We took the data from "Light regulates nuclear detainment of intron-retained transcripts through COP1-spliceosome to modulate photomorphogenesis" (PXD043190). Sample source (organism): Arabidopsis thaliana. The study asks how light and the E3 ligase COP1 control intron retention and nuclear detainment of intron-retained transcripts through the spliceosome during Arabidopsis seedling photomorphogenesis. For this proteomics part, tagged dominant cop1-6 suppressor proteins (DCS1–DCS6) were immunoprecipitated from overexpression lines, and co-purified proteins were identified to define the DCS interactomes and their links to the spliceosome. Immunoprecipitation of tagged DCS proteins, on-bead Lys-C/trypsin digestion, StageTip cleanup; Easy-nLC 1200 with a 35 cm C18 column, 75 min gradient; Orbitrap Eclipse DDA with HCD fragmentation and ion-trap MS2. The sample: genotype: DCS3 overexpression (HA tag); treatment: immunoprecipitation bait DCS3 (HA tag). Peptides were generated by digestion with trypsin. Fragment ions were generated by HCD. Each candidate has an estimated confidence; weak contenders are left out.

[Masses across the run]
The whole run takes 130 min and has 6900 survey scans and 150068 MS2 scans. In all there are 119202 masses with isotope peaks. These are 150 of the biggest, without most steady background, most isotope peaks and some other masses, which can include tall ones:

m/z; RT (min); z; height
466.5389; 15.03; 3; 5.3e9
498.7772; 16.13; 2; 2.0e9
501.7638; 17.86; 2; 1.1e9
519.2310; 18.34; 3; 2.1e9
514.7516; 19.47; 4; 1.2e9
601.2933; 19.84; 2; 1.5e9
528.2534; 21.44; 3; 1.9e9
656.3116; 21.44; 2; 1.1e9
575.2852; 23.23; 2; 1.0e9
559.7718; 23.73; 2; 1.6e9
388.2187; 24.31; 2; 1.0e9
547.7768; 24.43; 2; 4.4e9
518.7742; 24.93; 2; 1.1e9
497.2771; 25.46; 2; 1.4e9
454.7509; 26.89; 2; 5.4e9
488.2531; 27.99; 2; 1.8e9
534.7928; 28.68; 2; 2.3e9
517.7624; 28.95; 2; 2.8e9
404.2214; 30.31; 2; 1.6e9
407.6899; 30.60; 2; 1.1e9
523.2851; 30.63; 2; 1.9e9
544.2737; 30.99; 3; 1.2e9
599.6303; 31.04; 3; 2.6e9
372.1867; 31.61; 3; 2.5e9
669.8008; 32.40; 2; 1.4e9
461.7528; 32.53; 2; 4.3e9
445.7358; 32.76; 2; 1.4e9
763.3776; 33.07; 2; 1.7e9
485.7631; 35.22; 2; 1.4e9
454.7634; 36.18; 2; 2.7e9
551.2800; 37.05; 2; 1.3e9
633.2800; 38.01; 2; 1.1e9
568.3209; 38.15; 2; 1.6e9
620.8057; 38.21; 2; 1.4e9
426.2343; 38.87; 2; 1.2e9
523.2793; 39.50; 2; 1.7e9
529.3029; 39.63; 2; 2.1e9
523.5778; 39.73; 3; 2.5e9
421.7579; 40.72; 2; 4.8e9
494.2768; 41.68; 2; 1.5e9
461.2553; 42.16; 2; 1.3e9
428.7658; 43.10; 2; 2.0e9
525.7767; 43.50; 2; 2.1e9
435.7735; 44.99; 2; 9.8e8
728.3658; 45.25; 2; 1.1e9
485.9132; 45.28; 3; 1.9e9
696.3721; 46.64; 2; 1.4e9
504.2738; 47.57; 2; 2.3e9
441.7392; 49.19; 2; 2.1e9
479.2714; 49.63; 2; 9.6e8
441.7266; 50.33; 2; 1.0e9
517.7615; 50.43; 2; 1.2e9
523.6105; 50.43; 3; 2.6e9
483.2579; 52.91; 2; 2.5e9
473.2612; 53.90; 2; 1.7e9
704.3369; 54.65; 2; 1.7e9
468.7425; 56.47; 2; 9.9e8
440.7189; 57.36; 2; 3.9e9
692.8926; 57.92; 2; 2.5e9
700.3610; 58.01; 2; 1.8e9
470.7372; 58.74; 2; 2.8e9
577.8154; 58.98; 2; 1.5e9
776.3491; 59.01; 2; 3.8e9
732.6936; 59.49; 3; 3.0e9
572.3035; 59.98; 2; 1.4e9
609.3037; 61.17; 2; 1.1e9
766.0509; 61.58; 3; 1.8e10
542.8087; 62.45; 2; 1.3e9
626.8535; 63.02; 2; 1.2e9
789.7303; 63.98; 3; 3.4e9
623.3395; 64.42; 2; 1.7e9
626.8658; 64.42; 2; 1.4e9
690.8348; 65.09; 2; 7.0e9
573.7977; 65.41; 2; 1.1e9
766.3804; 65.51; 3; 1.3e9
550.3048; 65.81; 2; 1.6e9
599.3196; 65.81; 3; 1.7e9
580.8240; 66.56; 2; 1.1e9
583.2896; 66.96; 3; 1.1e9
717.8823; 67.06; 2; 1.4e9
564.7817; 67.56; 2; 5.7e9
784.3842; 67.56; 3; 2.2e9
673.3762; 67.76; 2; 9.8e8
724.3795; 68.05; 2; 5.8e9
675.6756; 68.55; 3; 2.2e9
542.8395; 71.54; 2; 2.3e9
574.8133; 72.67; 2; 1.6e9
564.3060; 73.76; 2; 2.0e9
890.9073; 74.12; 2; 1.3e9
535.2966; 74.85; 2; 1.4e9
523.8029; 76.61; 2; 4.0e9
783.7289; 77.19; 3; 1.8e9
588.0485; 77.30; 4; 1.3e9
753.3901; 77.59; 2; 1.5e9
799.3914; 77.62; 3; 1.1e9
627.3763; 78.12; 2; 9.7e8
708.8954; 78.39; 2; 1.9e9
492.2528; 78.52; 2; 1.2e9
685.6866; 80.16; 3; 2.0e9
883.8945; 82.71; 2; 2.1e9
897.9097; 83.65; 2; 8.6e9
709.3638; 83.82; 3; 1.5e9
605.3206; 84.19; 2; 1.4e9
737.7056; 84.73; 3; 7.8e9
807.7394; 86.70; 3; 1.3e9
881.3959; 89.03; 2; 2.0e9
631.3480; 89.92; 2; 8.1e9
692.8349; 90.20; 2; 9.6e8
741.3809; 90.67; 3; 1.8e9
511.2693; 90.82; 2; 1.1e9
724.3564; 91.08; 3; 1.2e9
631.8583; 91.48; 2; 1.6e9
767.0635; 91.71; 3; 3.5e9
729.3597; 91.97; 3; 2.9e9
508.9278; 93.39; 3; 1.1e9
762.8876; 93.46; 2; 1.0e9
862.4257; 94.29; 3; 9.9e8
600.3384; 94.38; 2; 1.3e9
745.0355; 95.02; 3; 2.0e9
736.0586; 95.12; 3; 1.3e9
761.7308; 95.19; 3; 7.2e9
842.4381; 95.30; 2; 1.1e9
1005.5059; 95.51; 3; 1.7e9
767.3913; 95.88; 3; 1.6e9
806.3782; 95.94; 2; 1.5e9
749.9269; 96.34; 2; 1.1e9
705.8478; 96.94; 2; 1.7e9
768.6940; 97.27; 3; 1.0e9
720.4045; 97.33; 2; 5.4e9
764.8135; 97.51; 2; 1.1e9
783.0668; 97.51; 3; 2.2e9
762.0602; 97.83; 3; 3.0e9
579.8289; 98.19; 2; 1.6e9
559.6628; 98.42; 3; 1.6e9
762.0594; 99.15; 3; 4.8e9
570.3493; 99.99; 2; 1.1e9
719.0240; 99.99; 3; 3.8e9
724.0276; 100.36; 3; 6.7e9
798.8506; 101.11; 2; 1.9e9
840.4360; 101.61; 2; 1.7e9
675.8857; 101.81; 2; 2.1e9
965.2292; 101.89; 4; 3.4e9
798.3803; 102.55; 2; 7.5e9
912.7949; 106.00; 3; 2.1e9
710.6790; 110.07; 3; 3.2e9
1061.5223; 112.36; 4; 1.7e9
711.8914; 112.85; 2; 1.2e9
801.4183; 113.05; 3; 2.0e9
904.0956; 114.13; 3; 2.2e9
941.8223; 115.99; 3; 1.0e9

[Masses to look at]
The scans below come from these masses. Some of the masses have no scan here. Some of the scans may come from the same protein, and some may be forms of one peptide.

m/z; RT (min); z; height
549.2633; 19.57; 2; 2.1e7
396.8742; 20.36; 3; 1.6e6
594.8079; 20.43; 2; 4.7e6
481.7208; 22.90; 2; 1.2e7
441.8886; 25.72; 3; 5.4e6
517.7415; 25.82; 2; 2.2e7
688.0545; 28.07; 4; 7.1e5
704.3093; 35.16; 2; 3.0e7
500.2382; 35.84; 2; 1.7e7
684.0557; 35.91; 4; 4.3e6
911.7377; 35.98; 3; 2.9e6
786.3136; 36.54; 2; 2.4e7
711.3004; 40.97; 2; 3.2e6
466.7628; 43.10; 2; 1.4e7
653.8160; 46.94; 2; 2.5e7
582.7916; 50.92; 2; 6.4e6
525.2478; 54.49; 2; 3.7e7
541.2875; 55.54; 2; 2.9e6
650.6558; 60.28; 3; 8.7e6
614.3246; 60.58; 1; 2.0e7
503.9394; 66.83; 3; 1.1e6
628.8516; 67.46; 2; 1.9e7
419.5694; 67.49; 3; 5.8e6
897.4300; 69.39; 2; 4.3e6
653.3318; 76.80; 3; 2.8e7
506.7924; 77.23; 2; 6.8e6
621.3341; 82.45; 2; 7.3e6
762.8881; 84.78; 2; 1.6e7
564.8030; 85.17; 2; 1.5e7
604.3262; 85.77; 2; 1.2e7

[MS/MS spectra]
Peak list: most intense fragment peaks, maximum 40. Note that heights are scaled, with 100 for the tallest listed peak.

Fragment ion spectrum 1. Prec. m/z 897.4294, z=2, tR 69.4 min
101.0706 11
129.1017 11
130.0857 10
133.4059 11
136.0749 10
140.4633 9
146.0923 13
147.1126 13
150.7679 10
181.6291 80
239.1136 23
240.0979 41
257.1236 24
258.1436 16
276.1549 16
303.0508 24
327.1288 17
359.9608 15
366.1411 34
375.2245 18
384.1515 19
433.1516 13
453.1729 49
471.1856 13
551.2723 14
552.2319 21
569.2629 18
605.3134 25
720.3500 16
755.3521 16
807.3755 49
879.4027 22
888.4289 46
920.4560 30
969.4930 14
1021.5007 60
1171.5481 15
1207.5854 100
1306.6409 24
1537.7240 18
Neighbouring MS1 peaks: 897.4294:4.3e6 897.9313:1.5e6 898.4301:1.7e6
Matches:
#1 QQSGSVWTLSDTEVEK (very high, 99%)
Assigned peaks: 147.11 = y1+, 276.15 = y2+, 375.22 = y3+, 605.31 = y5+, 720.35 = y6+, 807.38 = y7+, 920.46 = y8+, 1021.50 = y9+, 1207.59 = y10+, 1306.64 = y11+, 1537.72 = y14+, 257.12 = b2+, 129.10 = y1-H2O+, 130.09 = y1-NH3+, 258.14 = y2-H2O+, 239.11 = b2-H2O+, 240.10 = b2-NH3+, 327.13 = b3-NH3+, 384.15 = b4-NH3+, 471.19 = b5-NH3+, 569.26 = b6-H2O+, 755.35 = b7-H2O+, 969.49 = b9-H2O+, 1171.55 = b11-H2O+, 101.07 = a1+, 888.43 = precursor-H2O++

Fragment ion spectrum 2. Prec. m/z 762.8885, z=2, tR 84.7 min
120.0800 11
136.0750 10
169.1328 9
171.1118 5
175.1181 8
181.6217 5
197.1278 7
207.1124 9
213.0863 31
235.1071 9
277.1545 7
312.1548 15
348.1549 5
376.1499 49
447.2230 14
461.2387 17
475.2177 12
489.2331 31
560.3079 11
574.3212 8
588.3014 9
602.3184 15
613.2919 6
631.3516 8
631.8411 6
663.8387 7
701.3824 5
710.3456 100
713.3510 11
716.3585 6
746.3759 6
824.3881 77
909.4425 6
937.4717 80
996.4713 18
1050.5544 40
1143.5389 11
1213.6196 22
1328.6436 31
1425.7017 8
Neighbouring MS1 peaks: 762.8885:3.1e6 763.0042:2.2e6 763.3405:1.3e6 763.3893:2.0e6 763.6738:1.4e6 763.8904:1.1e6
Matches:
#1 VPDYLLNPSSYTR (very high, 99%)
Assigned peaks: 175.12 = y1+, 613.29 = y5+, 710.35 = y6+, 824.39 = y7+, 937.47 = y8+, 1050.55 = y9+, 1213.62 = y10+, 1328.64 = y11+, 1425.70 = y12+, 713.35 = y12++, 197.13 = b2+, 312.15 = b3+, 475.22 = b4+, 588.30 = b5+, 701.38 = b6+, 169.13 = a2+, 447.22 = a4+, 560.31 = a5+, 213.09 = internal PD, 277.15 = internal YL, 376.15 = internal PDY, 489.23 = internal PDYL, 602.32 = internal PDYLL, 716.36 = internal PDYLLN, 136.08 = Y immonium

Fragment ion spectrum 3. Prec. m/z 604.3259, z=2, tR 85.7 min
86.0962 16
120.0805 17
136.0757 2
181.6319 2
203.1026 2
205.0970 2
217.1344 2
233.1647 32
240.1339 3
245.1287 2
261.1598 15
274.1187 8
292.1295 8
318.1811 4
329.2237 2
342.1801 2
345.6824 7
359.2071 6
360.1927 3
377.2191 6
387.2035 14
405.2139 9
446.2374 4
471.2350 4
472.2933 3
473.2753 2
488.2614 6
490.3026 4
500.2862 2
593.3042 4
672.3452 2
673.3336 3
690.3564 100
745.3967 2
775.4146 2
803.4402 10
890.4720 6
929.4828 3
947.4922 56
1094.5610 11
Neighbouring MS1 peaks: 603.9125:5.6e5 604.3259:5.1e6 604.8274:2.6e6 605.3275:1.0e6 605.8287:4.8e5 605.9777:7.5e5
Matches:
#1 IFGSLPFSRPS (very high, 99%)
Assigned peaks: 203.10 = y2+, 359.21 = y3+, 446.24 = y4+, 593.30 = y5+, 690.36 = y6+, 345.68 = y6++, 803.44 = y7+, 890.47 = y8+, 947.49 = y9+, 1094.56 = y10+, 261.16 = b2+, 318.18 = b3+, 405.21 = b4+, 342.18 = y3-NH3+, 672.35 = y6-H2O+, 673.33 = y6-NH3+, 929.48 = y9-H2O+, 387.20 = b4-H2O+, 500.29 = b5-H2O+, 233.16 = a2+, 377.22 = a4+, 205.10 = internal FG, 217.13 = internal PF-CO, 245.13 = internal PF, 274.12 = internal FGS-H2O, 292.13 = internal FGS, 488.26 = internal PFSR, 86.10 = L/I immonium, 120.08 = F immonium

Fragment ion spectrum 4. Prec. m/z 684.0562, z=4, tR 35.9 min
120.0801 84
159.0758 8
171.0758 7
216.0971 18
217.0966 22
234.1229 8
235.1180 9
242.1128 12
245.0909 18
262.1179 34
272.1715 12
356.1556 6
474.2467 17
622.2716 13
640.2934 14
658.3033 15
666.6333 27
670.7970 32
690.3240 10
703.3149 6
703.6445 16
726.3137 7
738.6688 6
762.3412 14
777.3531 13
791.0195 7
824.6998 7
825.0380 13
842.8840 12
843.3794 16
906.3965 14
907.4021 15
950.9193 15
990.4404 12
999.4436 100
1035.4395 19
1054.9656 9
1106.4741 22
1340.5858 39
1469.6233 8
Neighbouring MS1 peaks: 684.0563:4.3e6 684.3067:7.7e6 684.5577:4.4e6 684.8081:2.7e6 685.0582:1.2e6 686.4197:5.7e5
Matches:
#1 FNTSASQPSESKEPHAEESSEAMPR (very high, 99%)
Assigned peaks: 272.17 = y2+, 474.25 = y4+, 690.32 = y6+, 777.35 = y7+, 906.40 = y8+, 1035.44 = y9+, 1106.47 = y10+, 622.27 = y11++, 1340.59 = y12+, 670.80 = y12++, 1469.62 = y13+, 842.88 = y15++, 907.40 = y16++, 950.92 = y17++, 999.44 = y18++, 666.63 = y18+++, 791.02 = y22+++, 824.70 = y23+++, 262.12 = b2+, 726.31 = y13-H2O++, 990.44 = y18-H2O++, 1054.97 = y19-NH3++, 245.09 = b2-NH3+, 234.12 = a2+, 159.08 = internal SA, 216.10 = internal NT, 235.12 = internal PH, 658.30 = internal PSESKE, 120.08 = F immonium, 825.04 = y23+++ 13C, 843.38 = y15++ 13C

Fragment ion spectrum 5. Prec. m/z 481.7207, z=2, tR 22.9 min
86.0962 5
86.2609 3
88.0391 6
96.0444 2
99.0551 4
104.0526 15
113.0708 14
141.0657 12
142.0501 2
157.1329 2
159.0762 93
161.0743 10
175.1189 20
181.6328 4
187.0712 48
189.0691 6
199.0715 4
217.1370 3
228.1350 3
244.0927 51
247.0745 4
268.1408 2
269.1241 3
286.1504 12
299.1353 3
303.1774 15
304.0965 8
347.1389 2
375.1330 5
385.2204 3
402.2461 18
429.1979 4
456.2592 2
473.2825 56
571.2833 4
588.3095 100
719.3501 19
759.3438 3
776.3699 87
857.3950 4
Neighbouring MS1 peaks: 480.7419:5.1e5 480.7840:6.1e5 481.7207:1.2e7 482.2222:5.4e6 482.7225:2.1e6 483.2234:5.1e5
Matches:
#1 DAGMDAVQR (very high, 99%)
Assigned peaks: 175.12 = y1+, 303.18 = y2+, 402.25 = y3+, 473.28 = y4+, 588.31 = y5+, 719.35 = y6+, 776.37 = y7+, 187.07 = b2+, 244.09 = b3+, 375.13 = b4+, 286.15 = y2-NH3+, 385.22 = y3-NH3+, 456.26 = y4-NH3+, 571.28 = y5-NH3+, 759.34 = y7-NH3+, 88.04 = a1+, 159.08 = a2+, 347.14 = a4+, 161.07 = internal GM-CO, 189.07 = internal GM, 228.14 = internal VQ, 247.07 = internal MD, 304.10 = internal GMD, 104.05 = M immonium

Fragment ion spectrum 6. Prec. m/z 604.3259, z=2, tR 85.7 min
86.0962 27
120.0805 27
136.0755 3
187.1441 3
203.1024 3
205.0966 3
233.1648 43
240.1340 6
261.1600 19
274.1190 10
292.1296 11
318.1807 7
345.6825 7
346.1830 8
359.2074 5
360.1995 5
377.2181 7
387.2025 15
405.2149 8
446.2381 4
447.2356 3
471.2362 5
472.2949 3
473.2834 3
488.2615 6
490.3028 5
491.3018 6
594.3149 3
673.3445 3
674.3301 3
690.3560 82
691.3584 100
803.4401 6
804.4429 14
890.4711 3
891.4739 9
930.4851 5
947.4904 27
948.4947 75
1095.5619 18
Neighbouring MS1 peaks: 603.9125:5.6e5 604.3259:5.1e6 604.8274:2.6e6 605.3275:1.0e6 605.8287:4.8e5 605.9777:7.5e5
Same precursor as scan 3 and at about the same time. Shared peaks include that scan's y2+, y3+, y4+, y6+, y6++, y7+, y8+ and y9+.
Matches:
#1 IFGSLPFSRPS (very high, 99%)
Assigned peaks: 203.10 = y2+, 359.21 = y3+, 446.24 = y4+, 690.36 = y6+, 345.68 = y6++, 803.44 = y7+, 890.47 = y8+, 947.49 = y9+, 261.16 = b2+, 318.18 = b3+, 405.21 = b4+, 387.20 = b4-H2O+, 233.16 = a2+, 377.22 = a4+, 205.10 = internal FG, 274.12 = internal FGS-H2O, 292.13 = internal FGS, 488.26 = internal PFSR, 86.10 = L/I immonium, 120.08 = F immonium

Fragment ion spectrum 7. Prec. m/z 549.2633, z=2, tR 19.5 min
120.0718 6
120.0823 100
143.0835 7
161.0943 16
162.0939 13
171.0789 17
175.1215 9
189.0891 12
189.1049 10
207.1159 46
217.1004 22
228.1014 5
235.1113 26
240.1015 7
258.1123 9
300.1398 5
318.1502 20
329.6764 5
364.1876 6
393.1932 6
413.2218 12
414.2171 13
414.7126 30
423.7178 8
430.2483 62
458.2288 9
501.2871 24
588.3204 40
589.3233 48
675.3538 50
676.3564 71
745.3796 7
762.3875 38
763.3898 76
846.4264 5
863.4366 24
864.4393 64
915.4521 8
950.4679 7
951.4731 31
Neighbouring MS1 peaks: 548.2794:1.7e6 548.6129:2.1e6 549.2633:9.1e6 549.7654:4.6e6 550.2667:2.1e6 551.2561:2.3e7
Matches:
#1 FSTSSSAPASR (very high, 99%)
Assigned peaks: 175.12 = y1+, 430.25 = y4+, 501.29 = y5+, 588.32 = y6+, 675.35 = y7+, 762.39 = y8+, 863.44 = y9+, 950.47 = y10+, 235.11 = b2+, 413.22 = y4-NH3+, 217.10 = b2-H2O+, 318.15 = b3-H2O+, 207.12 = a2+, 161.09 = internal ST-CO, 171.08 = internal ST-H2O, 189.09 = internal ST, 120.08 = F immonium

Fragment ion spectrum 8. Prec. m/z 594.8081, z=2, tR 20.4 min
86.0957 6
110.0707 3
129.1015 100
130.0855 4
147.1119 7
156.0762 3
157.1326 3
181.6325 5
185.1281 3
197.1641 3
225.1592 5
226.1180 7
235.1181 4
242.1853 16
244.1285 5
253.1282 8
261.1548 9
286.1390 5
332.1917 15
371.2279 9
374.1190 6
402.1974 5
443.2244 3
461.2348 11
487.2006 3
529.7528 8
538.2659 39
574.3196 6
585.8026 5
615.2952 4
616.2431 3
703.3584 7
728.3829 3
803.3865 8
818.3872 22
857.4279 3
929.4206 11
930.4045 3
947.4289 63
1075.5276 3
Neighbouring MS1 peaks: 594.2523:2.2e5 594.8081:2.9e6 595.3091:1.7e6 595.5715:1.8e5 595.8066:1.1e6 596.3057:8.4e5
Matches:
#1 LKEDEIEANK (very high, 99%)
Assigned peaks: 147.11 = y1+, 261.15 = y2+, 332.19 = y3+, 461.23 = y4+, 574.32 = y5+, 703.36 = y6+, 818.39 = y7+, 947.43 = y8+, 1075.53 = y9+, 538.27 = y9++, 242.19 = b2+, 371.23 = b3+, 615.30 = b5+, 728.38 = b6+, 857.43 = b7+, 129.10 = y1-H2O+, 130.09 = y1-NH3+, 244.13 = y2-NH3+, 443.22 = y4-H2O+, 929.42 = y8-H2O+, 930.40 = y8-NH3+, 529.75 = y9-NH3++, 225.16 = b2-NH3+, 585.80 = precursor-H2O++, 374.12 = internal EDE, 487.20 = internal EDEI, 86.10 = L/I immonium

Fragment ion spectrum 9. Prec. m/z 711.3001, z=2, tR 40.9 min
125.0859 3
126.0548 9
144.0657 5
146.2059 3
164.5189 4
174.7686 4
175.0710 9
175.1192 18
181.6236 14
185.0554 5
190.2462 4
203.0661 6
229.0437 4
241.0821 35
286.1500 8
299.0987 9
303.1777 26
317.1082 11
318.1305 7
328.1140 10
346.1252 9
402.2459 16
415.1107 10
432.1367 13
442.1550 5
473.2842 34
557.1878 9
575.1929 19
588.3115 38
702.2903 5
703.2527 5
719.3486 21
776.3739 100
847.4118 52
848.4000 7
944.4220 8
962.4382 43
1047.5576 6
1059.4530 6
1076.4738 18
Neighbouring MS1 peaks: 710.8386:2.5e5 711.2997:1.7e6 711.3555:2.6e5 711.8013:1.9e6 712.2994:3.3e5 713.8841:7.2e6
Compared with scan 5, the neutral mass is about 459.16 Da heavier. The peaks in common include scan 5's y1+, y2+, y3+, y4+, y5+, y6+ and y7+. Moved by the same mass: scan 5's b3+ to 703.25 (b7+ here).
Matches:
#1 [+42.0106]-TDSNDAGMDAVQR (very high, 99%)
Assigned peaks: 175.12 = y1+, 303.18 = y2+, 402.25 = y3+, 473.28 = y4+, 588.31 = y5+, 719.35 = y6+, 776.37 = y7+, 847.41 = y8+, 962.44 = y9+, 1076.47 = y10+, 144.07 = b1+, 346.13 = b3+, 575.19 = b5+, 703.25 = b7+, 286.15 = y2-NH3+, 944.42 = y9-H2O+, 1059.45 = y10-NH3+, 241.08 = b2-H2O+, 328.11 = b3-H2O+, 442.16 = b4-H2O+, 557.19 = b5-H2O+, 318.13 = a3+, 702.29 = precursor-H2O++, 175.07 = internal DS-CO, 185.06 = internal DS-H2O, 203.07 = internal DS, 299.10 = internal DSN-H2O, 317.11 = internal DSN, 432.14 = internal DSND

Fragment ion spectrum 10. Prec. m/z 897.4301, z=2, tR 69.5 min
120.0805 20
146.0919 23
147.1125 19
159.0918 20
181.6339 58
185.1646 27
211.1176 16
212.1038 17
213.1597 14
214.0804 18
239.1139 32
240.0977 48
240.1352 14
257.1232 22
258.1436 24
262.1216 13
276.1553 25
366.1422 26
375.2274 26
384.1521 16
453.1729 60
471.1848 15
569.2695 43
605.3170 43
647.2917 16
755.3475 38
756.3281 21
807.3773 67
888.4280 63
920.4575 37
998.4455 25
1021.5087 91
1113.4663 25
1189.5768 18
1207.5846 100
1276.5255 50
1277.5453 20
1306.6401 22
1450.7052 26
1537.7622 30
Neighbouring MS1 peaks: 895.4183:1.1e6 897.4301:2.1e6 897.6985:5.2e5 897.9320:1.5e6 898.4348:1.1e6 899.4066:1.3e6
Same precursor as scan 1 and at about the same time. Shared peaks include scan 1's y2+, y3+, y5+, y7+, y8+, y9+, y10+ and y11+.
Matches:
#1 QQSGSVWTLSDTEVEK (very high, 99%)
Assigned peaks: 147.11 = y1+, 276.16 = y2+, 375.23 = y3+, 605.32 = y5+, 807.38 = y7+, 920.46 = y8+, 1021.51 = y9+, 1207.58 = y10+, 1306.64 = y11+, 1450.71 = y13+, 1537.76 = y14+, 257.12 = b2+, 258.14 = y2-H2O+, 1189.58 = y10-H2O+, 239.11 = b2-H2O+, 240.10 = b2-NH3+, 384.15 = b4-NH3+, 471.18 = b5-NH3+, 569.27 = b6-H2O+, 755.35 = b7-H2O+, 756.33 = b7-NH3+, 888.43 = precursor-H2O++, 159.09 = W immonium

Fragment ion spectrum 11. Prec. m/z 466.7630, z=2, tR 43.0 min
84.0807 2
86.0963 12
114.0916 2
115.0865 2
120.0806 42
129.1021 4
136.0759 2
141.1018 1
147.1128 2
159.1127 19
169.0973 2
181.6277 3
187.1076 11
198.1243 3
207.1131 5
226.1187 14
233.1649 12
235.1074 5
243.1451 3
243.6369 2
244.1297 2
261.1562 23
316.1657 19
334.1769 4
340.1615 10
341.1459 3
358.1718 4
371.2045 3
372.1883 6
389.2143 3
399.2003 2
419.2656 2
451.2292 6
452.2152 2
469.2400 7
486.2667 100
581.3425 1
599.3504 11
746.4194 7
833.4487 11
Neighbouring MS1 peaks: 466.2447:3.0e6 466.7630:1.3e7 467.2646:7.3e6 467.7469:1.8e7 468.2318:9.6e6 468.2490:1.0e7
Matches:
#1 VSFIPQNK (very high, 99%)
Assigned peaks: 147.11 = y1+, 261.16 = y2+, 389.21 = y3+, 486.27 = y4+, 243.64 = y4++, 599.35 = y5+, 746.42 = y6+, 833.45 = y7+, 187.11 = b2+, 334.18 = b3+, 129.10 = y1-H2O+, 243.15 = y2-H2O+, 244.13 = y2-NH3+, 371.20 = y3-H2O+, 372.19 = y3-NH3+, 469.24 = y4-NH3+, 169.10 = b2-H2O+, 316.17 = b3-H2O+, 159.11 = a2+, 198.12 = internal PQ-CO, 207.11 = internal SF-CO, 226.12 = internal PQ, 235.11 = internal SF, 340.16 = internal PQN, 84.08 = K-NH3 immonium, 86.10 = L/I immonium, 120.08 = F immonium

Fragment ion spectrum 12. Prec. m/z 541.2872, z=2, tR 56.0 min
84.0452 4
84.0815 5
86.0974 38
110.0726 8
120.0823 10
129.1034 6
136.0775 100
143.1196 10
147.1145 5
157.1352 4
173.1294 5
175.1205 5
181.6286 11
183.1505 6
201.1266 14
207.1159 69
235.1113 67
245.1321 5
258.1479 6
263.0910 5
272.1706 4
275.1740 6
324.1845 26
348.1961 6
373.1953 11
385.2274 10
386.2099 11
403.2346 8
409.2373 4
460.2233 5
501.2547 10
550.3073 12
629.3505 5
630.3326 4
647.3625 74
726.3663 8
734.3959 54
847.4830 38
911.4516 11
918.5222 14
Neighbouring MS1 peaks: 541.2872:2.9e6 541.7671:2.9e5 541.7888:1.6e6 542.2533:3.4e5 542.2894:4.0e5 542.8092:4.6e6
Matches:
#1 YALSPFQQK (very high, 99%)
Assigned peaks: 147.11 = y1+, 275.17 = y2+, 403.23 = y3+, 550.31 = y4+, 647.36 = y5+, 324.18 = y5++, 734.40 = y6+, 847.48 = y7+, 918.52 = y8+, 235.11 = b2+, 348.20 = b3+, 129.10 = y1-H2O+, 258.15 = y2-NH3+, 385.23 = y3-H2O+, 386.21 = y3-NH3+, 630.33 = y5-NH3+, 207.12 = a2+, 173.13 = internal LS-CO, 201.13 = internal LS, 245.13 = internal PF, 373.20 = internal PFQ, 460.22 = internal SPFQ, 501.25 = internal PFQQ, 84.05 = Q-NH3 immonium, 84.08 = K-NH3 immonium, 86.10 = L/I immonium, 120.08 = F immonium, 136.08 = Y immonium

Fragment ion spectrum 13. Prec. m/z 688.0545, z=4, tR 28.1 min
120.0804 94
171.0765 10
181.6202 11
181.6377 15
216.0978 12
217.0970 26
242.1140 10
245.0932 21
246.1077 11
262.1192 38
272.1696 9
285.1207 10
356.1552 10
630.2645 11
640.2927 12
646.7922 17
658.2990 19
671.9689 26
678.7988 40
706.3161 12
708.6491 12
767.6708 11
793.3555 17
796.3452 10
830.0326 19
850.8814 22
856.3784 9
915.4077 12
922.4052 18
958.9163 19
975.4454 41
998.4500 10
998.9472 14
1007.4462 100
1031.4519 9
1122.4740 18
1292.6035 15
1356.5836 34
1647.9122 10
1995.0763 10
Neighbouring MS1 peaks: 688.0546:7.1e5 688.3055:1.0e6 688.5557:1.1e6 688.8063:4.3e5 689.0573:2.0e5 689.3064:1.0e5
Compared with scan 4, the neutral mass is about 15.99 Da heavier. Shared peaks include scan 4's b2+ and y2+. Shifted by that mass, divided by the ion's charge: scan 4's y6+ to 706.32, y7+ to 793.36, y8+ to 922.41, y10+ to 1122.47, y11++ to 630.26.
Matches:
#1 FNTSASQPSESKEPHAEESSEAM[+15.9949]PR (very high, 99%)
Assigned peaks: 272.17 = y2+, 706.32 = y6+, 793.36 = y7+, 922.41 = y8+, 1122.47 = y10+, 630.26 = y11++, 1356.58 = y12+, 678.80 = y12++, 850.88 = y15++, 915.41 = y16++, 958.92 = y17++, 1007.45 = y18++, 671.97 = y18+++, 796.35 = y22+++, 830.03 = y23+++, 262.12 = b2+, 975.45 = y18-CH4SO++, 998.45 = y18-H2O++, 998.95 = y18-NH3++, 245.09 = b2-NH3+, 1031.45 = b10-H2O+, 216.10 = internal NT, 246.11 = internal SAS, 120.08 = F immonium

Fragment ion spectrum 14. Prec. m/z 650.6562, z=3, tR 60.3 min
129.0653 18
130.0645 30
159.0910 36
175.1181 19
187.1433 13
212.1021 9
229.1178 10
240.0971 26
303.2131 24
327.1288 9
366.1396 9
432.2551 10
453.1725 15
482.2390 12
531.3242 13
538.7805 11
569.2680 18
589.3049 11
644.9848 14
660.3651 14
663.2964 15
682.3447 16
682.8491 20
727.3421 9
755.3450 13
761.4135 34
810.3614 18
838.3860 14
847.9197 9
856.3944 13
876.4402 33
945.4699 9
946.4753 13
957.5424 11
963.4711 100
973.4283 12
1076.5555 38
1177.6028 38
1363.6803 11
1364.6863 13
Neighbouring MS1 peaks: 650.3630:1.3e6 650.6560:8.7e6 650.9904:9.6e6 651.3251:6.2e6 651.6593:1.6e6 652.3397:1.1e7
Compared with scan 10, this peptide measures about 156.10 Da heavier. Moved by the same mass: that scan's y1+ to 303.21 (y2+ here), y2+ to 432.26 (y3+ here), y3+ to 531.32 (y4+ here), y5+ to 761.41 (y6+ here), y7+ to 963.47 (y8+ here).
Matches:
#1 QQSGSVWTLSDTEVEKR (very high, 99%)
Assigned peaks: 175.12 = y1+, 303.21 = y2+, 432.26 = y3+, 531.32 = y4+, 660.37 = y5+, 761.41 = y6+, 876.44 = y7+, 963.47 = y8+, 482.24 = y8++, 1076.56 = y9+, 538.78 = y9++, 1177.60 = y10+, 589.30 = y10++, 1363.68 = y11+, 682.34 = y11++, 945.47 = y8-H2O+, 240.10 = b2-NH3+, 327.13 = b3-NH3+, 569.27 = b6-H2O+, 755.35 = b7-H2O+, 856.39 = b8-H2O+, 644.98 = precursor-NH3+++, 229.12 = internal EV, 159.09 = W immonium, 682.85 = y11++ 13C, 1364.69 = y11+ 13C

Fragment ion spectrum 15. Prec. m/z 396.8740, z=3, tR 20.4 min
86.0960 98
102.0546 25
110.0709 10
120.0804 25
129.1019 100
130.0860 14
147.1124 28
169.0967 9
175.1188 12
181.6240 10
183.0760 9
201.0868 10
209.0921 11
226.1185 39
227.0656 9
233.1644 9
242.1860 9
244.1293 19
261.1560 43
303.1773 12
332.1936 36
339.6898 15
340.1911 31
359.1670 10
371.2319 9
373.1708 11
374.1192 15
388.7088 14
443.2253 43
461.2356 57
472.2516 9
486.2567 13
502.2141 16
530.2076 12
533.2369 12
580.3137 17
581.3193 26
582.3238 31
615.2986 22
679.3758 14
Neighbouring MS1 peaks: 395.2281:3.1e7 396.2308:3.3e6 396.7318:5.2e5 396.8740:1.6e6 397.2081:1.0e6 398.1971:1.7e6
The same neutral mass as scan 8, in a different charge state and at about the same time. Recurring here: that scan's b2+, b3+, b5+, y1+, y2+, y3+ and y4+.
Matches:
#1 LKEDEIEANK (very high, 99%)
Assigned peaks: 147.11 = y1+, 261.16 = y2+, 332.19 = y3+, 461.24 = y4+, 242.19 = b2+, 371.23 = b3+, 486.26 = b4+, 615.30 = b5+, 129.10 = y1-H2O+, 130.09 = y1-NH3+, 244.13 = y2-NH3+, 443.23 = y4-H2O+, 183.08 = internal EA-H2O, 201.09 = internal EA, 373.17 = internal KED, 374.12 = internal EDE, 502.21 = internal KEDE, 86.10 = L/I immonium, 102.05 = E immonium

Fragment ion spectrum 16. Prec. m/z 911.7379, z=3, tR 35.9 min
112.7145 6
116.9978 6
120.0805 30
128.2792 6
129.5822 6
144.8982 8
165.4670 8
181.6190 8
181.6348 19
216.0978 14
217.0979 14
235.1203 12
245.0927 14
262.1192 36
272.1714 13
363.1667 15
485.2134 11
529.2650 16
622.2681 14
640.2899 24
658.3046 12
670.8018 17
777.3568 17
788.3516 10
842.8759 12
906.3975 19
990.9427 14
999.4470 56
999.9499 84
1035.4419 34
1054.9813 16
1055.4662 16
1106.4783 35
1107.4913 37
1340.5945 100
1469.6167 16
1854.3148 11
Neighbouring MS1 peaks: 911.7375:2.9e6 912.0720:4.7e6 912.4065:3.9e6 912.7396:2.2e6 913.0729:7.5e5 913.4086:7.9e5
The same neutral mass as scan 4, at another charge and at about the same time. The peaks in common include that scan's y8+, y9+, y10+, y11++, y12+, y12++, y15++ and y18++.
Matches:
#1 FNTSASQPSESKEPHAEESSEAMPR (very high, 99%)
Assigned peaks: 272.17 = y2+, 777.36 = y7+, 906.40 = y8+, 1035.44 = y9+, 1106.48 = y10+, 622.27 = y11++, 1340.59 = y12+, 670.80 = y12++, 842.88 = y15++, 999.45 = y18++, 262.12 = b2+, 363.17 = b3+, 990.94 = y18-NH3++, 245.09 = b2-NH3+, 216.10 = internal NT, 235.12 = internal PH, 529.27 = internal PSESK, 658.30 = internal PSESKE, 120.08 = F immonium, 999.95 = y18++ 13C, 1107.49 = y10+ 13C

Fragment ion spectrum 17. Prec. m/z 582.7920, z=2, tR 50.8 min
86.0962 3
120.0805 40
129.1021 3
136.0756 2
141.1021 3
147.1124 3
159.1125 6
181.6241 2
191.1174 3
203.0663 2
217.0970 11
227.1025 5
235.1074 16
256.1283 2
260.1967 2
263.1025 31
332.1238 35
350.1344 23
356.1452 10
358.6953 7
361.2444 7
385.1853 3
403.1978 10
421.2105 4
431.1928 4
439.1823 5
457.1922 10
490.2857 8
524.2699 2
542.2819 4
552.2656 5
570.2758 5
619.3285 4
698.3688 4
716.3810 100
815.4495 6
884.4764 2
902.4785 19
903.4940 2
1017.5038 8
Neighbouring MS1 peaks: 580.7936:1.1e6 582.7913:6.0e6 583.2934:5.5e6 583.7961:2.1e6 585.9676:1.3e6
Matches:
#1 FDSVPEETLK (very high, 99%)
Assigned peaks: 147.11 = y1+, 260.20 = y2+, 361.24 = y3+, 490.29 = y4+, 619.33 = y5+, 716.38 = y6+, 358.70 = y6++, 815.45 = y7+, 902.48 = y8+, 1017.50 = y9+, 263.10 = b2+, 350.13 = b3+, 129.10 = y1-H2O+, 698.37 = y6-H2O+, 884.48 = y8-H2O+, 332.12 = b3-H2O+, 431.19 = b4-H2O+, 235.11 = a2+, 203.07 = internal DS, 227.10 = internal PE, 356.15 = internal PEE, 457.19 = internal PEET, 570.28 = internal PEETL, 86.10 = L/I immonium, 120.08 = F immonium

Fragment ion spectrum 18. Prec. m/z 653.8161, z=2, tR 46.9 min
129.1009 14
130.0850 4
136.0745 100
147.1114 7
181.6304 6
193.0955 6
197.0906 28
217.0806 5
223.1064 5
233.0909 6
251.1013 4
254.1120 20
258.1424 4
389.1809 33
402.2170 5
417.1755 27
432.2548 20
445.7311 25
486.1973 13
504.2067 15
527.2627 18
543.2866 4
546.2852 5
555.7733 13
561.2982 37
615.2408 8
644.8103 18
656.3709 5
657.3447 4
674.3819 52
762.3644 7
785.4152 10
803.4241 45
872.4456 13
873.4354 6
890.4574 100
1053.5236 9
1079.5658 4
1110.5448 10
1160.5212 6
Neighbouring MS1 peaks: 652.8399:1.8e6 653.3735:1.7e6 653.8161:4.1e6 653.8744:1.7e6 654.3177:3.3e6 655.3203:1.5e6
Matches:
#1 VN[-17.0265]GYSEIEREK (moderate, 75%)
#2 something else (very low, 25%)
Assigned peaks: 147.11 = y1+, 432.25 = y3+, 561.30 = y4+, 674.38 = y5+, 803.42 = y6+, 402.22 = y6++, 890.46 = y7+, 445.73 = y7++, 1053.52 = y8+, 527.26 = y8++, 1110.54 = y9+, 555.77 = y9++, 197.09 = b2+, 254.11 = b3+, 417.18 = b4+, 504.21 = b5+, 1160.52 = b10+, 129.10 = y1-H2O+, 130.09 = y1-NH3+, 258.14 = y2-H2O+, 543.29 = y4-H2O+, 656.37 = y5-H2O+, 785.42 = y6-H2O+, 872.45 = y7-H2O+, 873.44 = y7-NH3+, 486.20 = b5-H2O+, 615.24 = b6-H2O+, 389.18 = a4+, 644.81 = precursor-H2O++, 217.08 = internal SE, 223.11 = internal YS-CO, 233.09 = internal YS-H2O, 251.10 = internal YS, 136.07 = Y immonium

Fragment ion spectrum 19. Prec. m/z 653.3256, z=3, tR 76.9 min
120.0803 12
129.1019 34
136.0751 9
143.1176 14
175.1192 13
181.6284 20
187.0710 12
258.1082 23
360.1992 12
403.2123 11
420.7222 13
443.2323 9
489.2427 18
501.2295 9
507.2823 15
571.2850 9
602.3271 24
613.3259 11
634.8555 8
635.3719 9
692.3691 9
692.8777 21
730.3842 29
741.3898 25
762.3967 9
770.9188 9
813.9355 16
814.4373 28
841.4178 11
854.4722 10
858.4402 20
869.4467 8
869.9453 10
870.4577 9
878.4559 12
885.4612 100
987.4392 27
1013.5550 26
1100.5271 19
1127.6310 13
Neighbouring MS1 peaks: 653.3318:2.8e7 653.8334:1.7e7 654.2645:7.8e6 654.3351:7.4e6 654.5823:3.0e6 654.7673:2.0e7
Matches:
#1 N[+0.9840]SEELREGAIQQLENAR (high, 95%)
Assigned peaks: 175.12 = y1+, 360.20 = y3+, 489.24 = y4+, 602.33 = y5+, 730.38 = y6+, 858.44 = y7+, 692.88 = y12++, 813.94 = y14++, 878.46 = y15++, 987.44 = b9+, 1100.53 = b10+, 841.42 = y7-NH3+, 420.72 = y7-H2O++, 869.45 = y15-H2O++, 869.95 = y15-NH3++, 258.11 = internal EGA, 814.44 = y14++ 13C

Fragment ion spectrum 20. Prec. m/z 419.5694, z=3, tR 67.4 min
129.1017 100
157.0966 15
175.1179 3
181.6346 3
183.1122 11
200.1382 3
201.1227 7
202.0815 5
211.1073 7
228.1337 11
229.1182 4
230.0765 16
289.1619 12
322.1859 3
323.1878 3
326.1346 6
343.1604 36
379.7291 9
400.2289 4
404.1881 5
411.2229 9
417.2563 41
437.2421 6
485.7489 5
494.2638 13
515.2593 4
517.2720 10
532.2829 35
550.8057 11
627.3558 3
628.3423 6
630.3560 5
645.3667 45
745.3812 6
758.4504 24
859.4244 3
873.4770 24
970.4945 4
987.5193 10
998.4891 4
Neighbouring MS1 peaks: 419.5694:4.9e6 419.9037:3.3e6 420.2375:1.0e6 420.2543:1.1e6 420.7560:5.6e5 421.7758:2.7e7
Matches:
#1 GVLNDLLDNRK (very high, 99%)
Assigned peaks: 417.26 = y3+, 532.28 = y4+, 645.37 = y5+, 323.19 = y5++, 758.45 = y6+, 379.73 = y6++, 873.48 = y7+, 437.24 = y7++, 987.52 = y8+, 494.26 = y8++, 550.81 = y9++, 157.10 = b2+, 400.23 = y3-NH3+, 515.26 = y4-NH3+, 627.36 = y5-H2O+, 628.34 = y5-NH3+, 970.49 = y8-NH3+, 485.75 = y8-NH3++, 129.10 = a2+, 200.14 = internal LN-CO, 201.12 = internal DL-CO, 202.08 = internal ND-CO, 228.13 = internal LN, 229.12 = internal DL, 230.08 = internal ND, 343.16 = internal LND

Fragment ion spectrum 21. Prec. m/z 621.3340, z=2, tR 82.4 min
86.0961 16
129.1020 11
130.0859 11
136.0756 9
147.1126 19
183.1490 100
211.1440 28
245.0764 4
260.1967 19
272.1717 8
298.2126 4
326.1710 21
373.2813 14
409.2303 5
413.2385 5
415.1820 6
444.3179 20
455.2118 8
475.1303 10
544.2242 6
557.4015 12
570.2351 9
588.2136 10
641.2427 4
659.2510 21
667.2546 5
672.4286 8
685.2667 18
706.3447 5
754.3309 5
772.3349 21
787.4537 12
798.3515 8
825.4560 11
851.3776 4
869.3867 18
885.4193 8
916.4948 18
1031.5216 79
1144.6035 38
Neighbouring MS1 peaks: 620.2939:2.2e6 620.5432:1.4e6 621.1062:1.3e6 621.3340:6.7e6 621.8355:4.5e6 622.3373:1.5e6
Matches:
#1 PLDEDDIALLK (very high, 99%)
Assigned peaks: 147.11 = y1+, 260.20 = y2+, 373.28 = y3+, 444.32 = y4+, 557.40 = y5+, 672.43 = y6+, 787.45 = y7+, 916.49 = y8+, 1031.52 = y9+, 1144.60 = y10+, 211.14 = b2+, 326.17 = b3+, 455.21 = b4+, 570.24 = b5+, 685.27 = b6+, 798.35 = b7+, 869.39 = b8+, 129.10 = y1-H2O+, 130.09 = y1-NH3+, 667.25 = b6-H2O+, 851.38 = b8-H2O+, 183.15 = a2+, 245.08 = internal DE, 298.21 = internal IAL, 413.24 = internal DIAL, 415.18 = internal DDIA, 475.13 = internal DEDD, 86.10 = L/I immonium

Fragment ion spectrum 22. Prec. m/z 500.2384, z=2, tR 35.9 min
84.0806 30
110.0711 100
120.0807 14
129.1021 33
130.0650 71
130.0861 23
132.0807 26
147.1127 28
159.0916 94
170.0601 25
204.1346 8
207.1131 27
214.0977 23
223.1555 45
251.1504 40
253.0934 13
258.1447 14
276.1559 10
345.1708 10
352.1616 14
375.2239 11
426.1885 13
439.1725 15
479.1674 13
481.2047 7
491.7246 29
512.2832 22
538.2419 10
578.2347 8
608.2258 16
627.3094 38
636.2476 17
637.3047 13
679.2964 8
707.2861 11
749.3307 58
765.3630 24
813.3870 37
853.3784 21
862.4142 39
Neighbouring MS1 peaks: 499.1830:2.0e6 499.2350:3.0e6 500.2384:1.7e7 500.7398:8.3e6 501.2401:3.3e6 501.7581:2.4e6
Matches:
#1 WWDHVEK (very high, 99%)
Assigned peaks: 147.11 = y1+, 276.16 = y2+, 375.22 = y3+, 512.28 = y4+, 627.31 = y5+, 813.39 = y6+, 129.10 = y1-H2O+, 130.09 = y1-NH3+, 258.14 = y2-H2O+, 345.17 = a2+, 491.72 = precursor-NH3++, 253.09 = internal DH, 352.16 = internal DHV, 439.17 = internal WDH, 481.20 = internal DHVE, 538.24 = internal WDHV, 84.08 = K-NH3 immonium, 110.07 = H immonium, 159.09 = W immonium

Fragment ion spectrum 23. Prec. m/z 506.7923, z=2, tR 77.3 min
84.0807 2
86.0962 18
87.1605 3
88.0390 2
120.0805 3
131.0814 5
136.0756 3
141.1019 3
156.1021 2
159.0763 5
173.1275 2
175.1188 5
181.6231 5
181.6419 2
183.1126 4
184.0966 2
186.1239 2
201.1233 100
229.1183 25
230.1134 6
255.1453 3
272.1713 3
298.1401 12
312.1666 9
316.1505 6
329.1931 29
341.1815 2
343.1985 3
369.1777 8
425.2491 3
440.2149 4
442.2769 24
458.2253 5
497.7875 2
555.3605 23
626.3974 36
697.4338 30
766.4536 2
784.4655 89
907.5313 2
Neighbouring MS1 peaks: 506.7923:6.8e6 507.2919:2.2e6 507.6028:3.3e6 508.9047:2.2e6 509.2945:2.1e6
Matches:
#1 DLSAALLGPR (very high, 99%)
Assigned peaks: 175.12 = y1+, 272.17 = y2+, 329.19 = y3+, 442.28 = y4+, 555.36 = y5+, 626.40 = y6+, 697.43 = y7+, 784.47 = y8+, 229.12 = b2+, 316.15 = b3+, 458.23 = b5+, 255.15 = y2-NH3+, 312.17 = y3-NH3+, 425.25 = y4-NH3+, 766.45 = y8-H2O+, 298.14 = b3-H2O+, 369.18 = b4-H2O+, 440.21 = b5-H2O+, 88.04 = a1+, 201.12 = a2+, 497.79 = precursor-H2O++, 131.08 = internal SA-CO, 159.08 = internal SA, 230.11 = internal SAA, 343.20 = internal LSAA, 86.10 = L/I immonium

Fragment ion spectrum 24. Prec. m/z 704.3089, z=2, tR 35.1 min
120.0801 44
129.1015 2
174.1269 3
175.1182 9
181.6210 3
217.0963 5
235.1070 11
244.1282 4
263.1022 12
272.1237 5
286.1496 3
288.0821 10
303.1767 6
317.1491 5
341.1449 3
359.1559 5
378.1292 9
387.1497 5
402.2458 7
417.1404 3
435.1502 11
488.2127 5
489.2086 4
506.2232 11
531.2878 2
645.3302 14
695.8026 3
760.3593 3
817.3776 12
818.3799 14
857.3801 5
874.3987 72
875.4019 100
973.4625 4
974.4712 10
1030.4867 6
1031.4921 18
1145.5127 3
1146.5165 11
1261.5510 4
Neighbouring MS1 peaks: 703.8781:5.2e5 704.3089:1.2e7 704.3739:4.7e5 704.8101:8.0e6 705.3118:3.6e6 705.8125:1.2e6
Matches:
#1 FDDGVGGDNEVQR (very high, 99%)
Assigned peaks: 175.12 = y1+, 303.18 = y2+, 402.25 = y3+, 531.29 = y4+, 645.33 = y5+, 760.36 = y6+, 817.38 = y7+, 874.40 = y8+, 973.46 = y9+, 1030.49 = y10+, 1145.51 = y11+, 263.10 = b2+, 378.13 = b3+, 435.15 = b4+, 286.15 = y2-NH3+, 857.38 = y8-NH3+, 417.14 = b4-H2O+, 235.11 = a2+, 272.12 = internal DGV, 288.08 = internal DDG, 387.15 = internal DDGV, 120.08 = F immonium

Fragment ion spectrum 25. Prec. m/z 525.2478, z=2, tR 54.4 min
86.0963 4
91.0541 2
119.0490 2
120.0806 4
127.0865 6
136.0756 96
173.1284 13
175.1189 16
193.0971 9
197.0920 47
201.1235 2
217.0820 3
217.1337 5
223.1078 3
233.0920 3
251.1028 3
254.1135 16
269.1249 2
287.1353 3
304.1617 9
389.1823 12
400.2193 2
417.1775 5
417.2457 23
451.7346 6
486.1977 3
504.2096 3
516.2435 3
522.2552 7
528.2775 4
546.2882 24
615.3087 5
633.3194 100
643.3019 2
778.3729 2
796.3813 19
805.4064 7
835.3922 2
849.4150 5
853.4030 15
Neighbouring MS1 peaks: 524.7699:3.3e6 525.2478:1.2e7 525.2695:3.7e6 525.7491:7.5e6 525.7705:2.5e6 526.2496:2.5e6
Matches:
#1 VN[-17.0265]GYSEIER (moderate, 75%)
#2 something else (very low, 25%)
Assigned peaks: 175.12 = y1+, 304.16 = y2+, 417.25 = y3+, 546.29 = y4+, 633.32 = y5+, 796.38 = y6+, 853.40 = y7+, 197.09 = b2+, 254.11 = b3+, 417.18 = b4+, 504.21 = b5+, 287.14 = y2-NH3+, 400.22 = y3-NH3+, 528.28 = y4-H2O+, 615.31 = y5-H2O+, 778.37 = y6-H2O+, 835.39 = y7-H2O+, 486.20 = b5-H2O+, 389.18 = a4+, 516.24 = precursor-H2O++, 217.08 = internal SE, 223.11 = internal YS-CO, 233.09 = internal YS-H2O, 251.10 = internal YS, 86.10 = L/I immonium, 136.08 = Y immonium

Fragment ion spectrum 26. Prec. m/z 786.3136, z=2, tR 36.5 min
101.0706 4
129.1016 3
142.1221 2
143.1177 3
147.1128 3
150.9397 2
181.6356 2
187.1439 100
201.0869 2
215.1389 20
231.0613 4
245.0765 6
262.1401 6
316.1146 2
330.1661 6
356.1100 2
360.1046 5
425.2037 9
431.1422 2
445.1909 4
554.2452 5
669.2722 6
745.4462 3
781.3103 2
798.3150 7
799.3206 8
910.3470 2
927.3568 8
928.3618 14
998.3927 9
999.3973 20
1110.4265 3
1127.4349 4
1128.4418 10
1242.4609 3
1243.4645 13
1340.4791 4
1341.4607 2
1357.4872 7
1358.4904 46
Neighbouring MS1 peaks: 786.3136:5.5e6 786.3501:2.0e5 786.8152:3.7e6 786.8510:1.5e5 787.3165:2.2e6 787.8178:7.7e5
Matches:
#1 TLDDEAEEDEYDK (very high, 99%)
Assigned peaks: 147.11 = y1+, 262.14 = y2+, 425.20 = y3+, 554.25 = y4+, 669.27 = y5+, 798.32 = y6+, 927.36 = y7+, 998.39 = y8+, 1127.43 = y9+, 1242.46 = y10+, 1357.49 = y11+, 215.14 = b2+, 330.17 = b3+, 445.19 = b4+, 129.10 = y1-H2O+, 187.14 = a2+, 201.09 = internal EA, 231.06 = internal DD, 245.08 = internal DE, 316.11 = internal DEA, 360.10 = internal DDE, 431.14 = internal DDEA

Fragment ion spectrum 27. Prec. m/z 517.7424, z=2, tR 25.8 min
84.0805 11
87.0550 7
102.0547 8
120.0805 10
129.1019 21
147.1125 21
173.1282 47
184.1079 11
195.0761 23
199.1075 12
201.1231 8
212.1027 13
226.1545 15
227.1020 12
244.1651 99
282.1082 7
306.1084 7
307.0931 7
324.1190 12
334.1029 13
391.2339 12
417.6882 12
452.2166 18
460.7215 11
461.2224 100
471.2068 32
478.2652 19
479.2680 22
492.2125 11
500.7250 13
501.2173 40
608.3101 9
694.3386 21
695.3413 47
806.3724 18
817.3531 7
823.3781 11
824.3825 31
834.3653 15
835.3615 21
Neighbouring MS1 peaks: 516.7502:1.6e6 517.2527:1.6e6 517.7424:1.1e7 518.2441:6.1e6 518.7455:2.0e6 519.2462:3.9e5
Matches:
#1 NPESESFPK (very high, 99%)
Assigned peaks: 147.11 = y1+, 244.17 = y2+, 391.23 = y3+, 478.27 = y4+, 694.34 = y6+, 823.38 = y7+, 460.72 = y8++, 212.10 = b2+, 129.10 = y1-H2O+, 226.15 = y2-H2O+, 195.08 = b2-NH3+, 324.12 = b3-NH3+, 87.06 = a1+, 184.11 = a2+, 84.08 = K-NH3 immonium, 102.05 = E immonium, 120.08 = F immonium

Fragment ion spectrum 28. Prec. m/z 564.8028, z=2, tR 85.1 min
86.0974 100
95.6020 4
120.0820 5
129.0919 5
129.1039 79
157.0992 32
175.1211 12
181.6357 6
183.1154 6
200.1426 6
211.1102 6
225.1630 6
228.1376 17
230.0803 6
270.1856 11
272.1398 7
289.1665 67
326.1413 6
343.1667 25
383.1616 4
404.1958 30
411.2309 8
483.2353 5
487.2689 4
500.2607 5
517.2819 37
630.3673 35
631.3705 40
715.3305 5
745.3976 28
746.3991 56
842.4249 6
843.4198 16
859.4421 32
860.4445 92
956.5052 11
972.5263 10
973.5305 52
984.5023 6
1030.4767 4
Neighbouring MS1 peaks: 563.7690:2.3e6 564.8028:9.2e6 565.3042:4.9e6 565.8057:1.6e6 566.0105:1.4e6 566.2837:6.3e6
Against scan 20, this peptide measures about 128.10 Da lighter. Shared peaks include scan 20's b2+. Shifted by that mass: that scan's y3+ to 289.17 (y2+ here), y4+ to 404.20 (y3+ here), y5+ to 517.28 (y4+ here), y6+ to 630.37 (y5+ here), y7+ to 745.40 (y6+ here).
Matches:
#1 GVLNDLLDNR (very high, 99%)
Assigned peaks: 175.12 = y1+, 289.17 = y2+, 404.20 = y3+, 517.28 = y4+, 630.37 = y5+, 745.40 = y6+, 859.44 = y7+, 972.53 = y8+, 157.10 = b2+, 270.19 = b3+, 272.14 = y2-NH3+, 129.10 = a2+, 200.14 = internal LN-CO, 228.14 = internal LN, 230.08 = internal ND, 343.17 = internal LND, 86.10 = L/I immonium

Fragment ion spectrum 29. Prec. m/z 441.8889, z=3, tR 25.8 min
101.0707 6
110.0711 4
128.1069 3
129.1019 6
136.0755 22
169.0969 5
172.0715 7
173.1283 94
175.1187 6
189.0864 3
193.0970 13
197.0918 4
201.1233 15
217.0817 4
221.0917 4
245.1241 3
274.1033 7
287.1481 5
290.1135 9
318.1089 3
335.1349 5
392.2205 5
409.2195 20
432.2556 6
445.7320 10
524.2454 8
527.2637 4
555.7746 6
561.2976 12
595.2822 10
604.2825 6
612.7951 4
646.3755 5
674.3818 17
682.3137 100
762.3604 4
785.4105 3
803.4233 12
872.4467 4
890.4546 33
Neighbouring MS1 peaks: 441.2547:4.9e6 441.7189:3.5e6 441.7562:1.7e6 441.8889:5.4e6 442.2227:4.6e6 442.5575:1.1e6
Matches:
#1 VNGYSEIEREK (very high, 99%)
Assigned peaks: 432.26 = y3+, 561.30 = y4+, 674.38 = y5+, 803.42 = y6+, 890.45 = y7+, 445.73 = y7++, 527.26 = y8++, 555.77 = y9++, 612.80 = y10++, 129.10 = y1-H2O+, 785.41 = y6-H2O+, 872.45 = y7-H2O+, 604.28 = y10-NH3++, 197.09 = b2-NH3+, 335.13 = internal NGY, 136.08 = Y immonium
Another precursor seems to contribute: TVSADFSR (2+), giving 175.12 = y1+, 201.12 = b2+, 409.22 = y3+, 524.25 = y4+, 595.28 = y5+, 682.31 = y6+

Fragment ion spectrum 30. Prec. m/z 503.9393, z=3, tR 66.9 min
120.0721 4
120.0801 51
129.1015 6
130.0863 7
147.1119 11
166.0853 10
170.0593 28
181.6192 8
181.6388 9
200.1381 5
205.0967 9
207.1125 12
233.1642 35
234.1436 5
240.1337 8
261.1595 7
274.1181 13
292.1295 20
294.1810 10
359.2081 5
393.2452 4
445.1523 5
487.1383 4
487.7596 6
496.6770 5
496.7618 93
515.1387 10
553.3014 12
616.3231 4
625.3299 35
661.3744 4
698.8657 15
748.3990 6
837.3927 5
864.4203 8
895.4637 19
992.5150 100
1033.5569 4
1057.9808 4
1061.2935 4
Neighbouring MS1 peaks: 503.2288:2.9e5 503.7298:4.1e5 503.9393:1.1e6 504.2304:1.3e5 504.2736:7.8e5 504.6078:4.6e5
Against scan 3, this peptide measures about 302.16 Da heavier. Shared peaks include scan 3's b2+. Moved by the same mass, divided by the ion's charge: scan 3's y4+ to 748.40 (y7+ here), y5+ to 895.46 (y8+ here), y6+ to 992.52 (y9+ here), y6++ to 496.76 (y9++ here).
Matches:
#1 IFGSLPFSRPSSSK (very high, 99%)
Assigned peaks: 147.11 = y1+, 234.14 = y2+, 748.40 = y7+, 895.46 = y8+, 992.52 = y9+, 496.76 = y9++, 553.30 = y10++, 625.33 = y12++, 698.87 = y13++, 261.16 = b2+, 129.10 = y1-H2O+, 130.09 = y1-NH3+, 487.76 = y9-H2O++, 616.32 = y12-H2O++, 233.16 = a2+, 205.10 = internal FG, 274.12 = internal FGS-H2O, 292.13 = internal FGS, 120.08 = F immonium

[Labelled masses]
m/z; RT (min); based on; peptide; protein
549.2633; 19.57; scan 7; FSTSSSAPASR; Uncharacterized protein At5g13310 (Q9LYU5)
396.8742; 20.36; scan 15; LKEDEIEANK; Uncharacterized protein At5g13310 (Q9LYU5)
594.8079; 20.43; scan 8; LKEDEIEANK; Uncharacterized protein At5g13310 (Q9LYU5)
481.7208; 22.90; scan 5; DAGMDAVQR; IPP1 (or a close relative)
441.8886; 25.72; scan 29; VNGYSEIEREK; atpF
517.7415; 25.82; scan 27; NPESESFPK; Uncharacterized protein At5g13310 (Q9LYU5)
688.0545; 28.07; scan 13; FNTSASQPSESKEPHAEESSEAM[+15.9949]PR; Uncharacterized protein At5g13310 (Q9LYU5)
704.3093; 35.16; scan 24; FDDGVGGDNEVQR; RPT1A
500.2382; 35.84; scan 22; WWDHVEK; IPP1 (or a close relative)
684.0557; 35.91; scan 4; FNTSASQPSESKEPHAEESSEAMPR; Uncharacterized protein At5g13310 (Q9LYU5)
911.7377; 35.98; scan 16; FNTSASQPSESKEPHAEESSEAMPR; Uncharacterized protein At5g13310 (Q9LYU5)
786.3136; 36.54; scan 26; TLDDEAEEDEYDK; Uncharacterized protein At5g13310 (Q9LYU5)
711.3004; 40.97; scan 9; [+42.0106]-TDSNDAGMDAVQR; IPP1
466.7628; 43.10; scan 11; VSFIPQNK; Uncharacterized protein At5g13310 (Q9LYU5)
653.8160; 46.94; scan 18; VN[-17.0265]GYSEIEREK (uncertain); atpF, if the peptide is right
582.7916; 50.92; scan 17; FDSVPEETLK; Uncharacterized protein At5g13310 (Q9LYU5)
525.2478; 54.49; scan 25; VN[-17.0265]GYSEIER (uncertain); atpF, if the peptide is right
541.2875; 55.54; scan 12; YALSPFQQK; UCRQ-1 (or a close relative)
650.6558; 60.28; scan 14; QQSGSVWTLSDTEVEKR; Uncharacterized protein At5g13310 (Q9LYU5)
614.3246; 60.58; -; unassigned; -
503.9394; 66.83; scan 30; IFGSLPFSRPSSSK; Uncharacterized protein At5g13310 (Q9LYU5)
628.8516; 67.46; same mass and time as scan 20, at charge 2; GVLNDLLDNRK; atpF
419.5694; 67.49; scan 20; GVLNDLLDNRK; atpF
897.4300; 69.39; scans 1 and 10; QQSGSVWTLSDTEVEK; Uncharacterized protein At5g13310 (Q9LYU5)
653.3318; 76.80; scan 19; N[+0.9840]SEELREGAIQQLENAR; atpF
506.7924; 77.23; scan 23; DLSAALLGPR; PRXIIF
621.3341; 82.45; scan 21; PLDEDDIALLK; RPT1A
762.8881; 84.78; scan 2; VPDYLLNPSSYTR; Uncharacterized protein At5g13310 (Q9LYU5)
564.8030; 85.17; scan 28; GVLNDLLDNR; atpF
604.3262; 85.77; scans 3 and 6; IFGSLPFSRPS; Uncharacterized protein At5g13310 (Q9LYU5)

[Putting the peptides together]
- Scans 1, 2, 3, 4, 6, 7, 8, 10, 11, 13, 14, 15, 16, 17, 26, 27 and 30: 12 peptides of Uncharacterized protein At5g13310 (T31B5_130, Q9LYU5). These scans cover residues 18-59, 115-127, 156-190, 213-222, 247-259 and 289-305 of its 370 residues.
- Scans 5, 9 and 22: 3 peptides of Isopentenyl-diphosphate Delta-isomerase I, chloroplastic (IPP1, Q38929). These scans cover residues 60-72 and 270-276 of its 291 residues. 2 of the peptides could also come from a close relative.
- Scans 19, 20, 28 and 29: 4 peptides of ATP synthase subunit b, chloroplastic (atpF, P56759). These scans cover residues 47-57, 66-82 and 97-107 of its 184 residues. Scans 18 and 25 may belong here too.
- Scans 21 and 24: 2 peptides of 26S proteasome regulatory subunit 7 homolog A (RPT1A, Q9SSB5). These scans cover residues 17-27 and 278-290 of its 426 residues.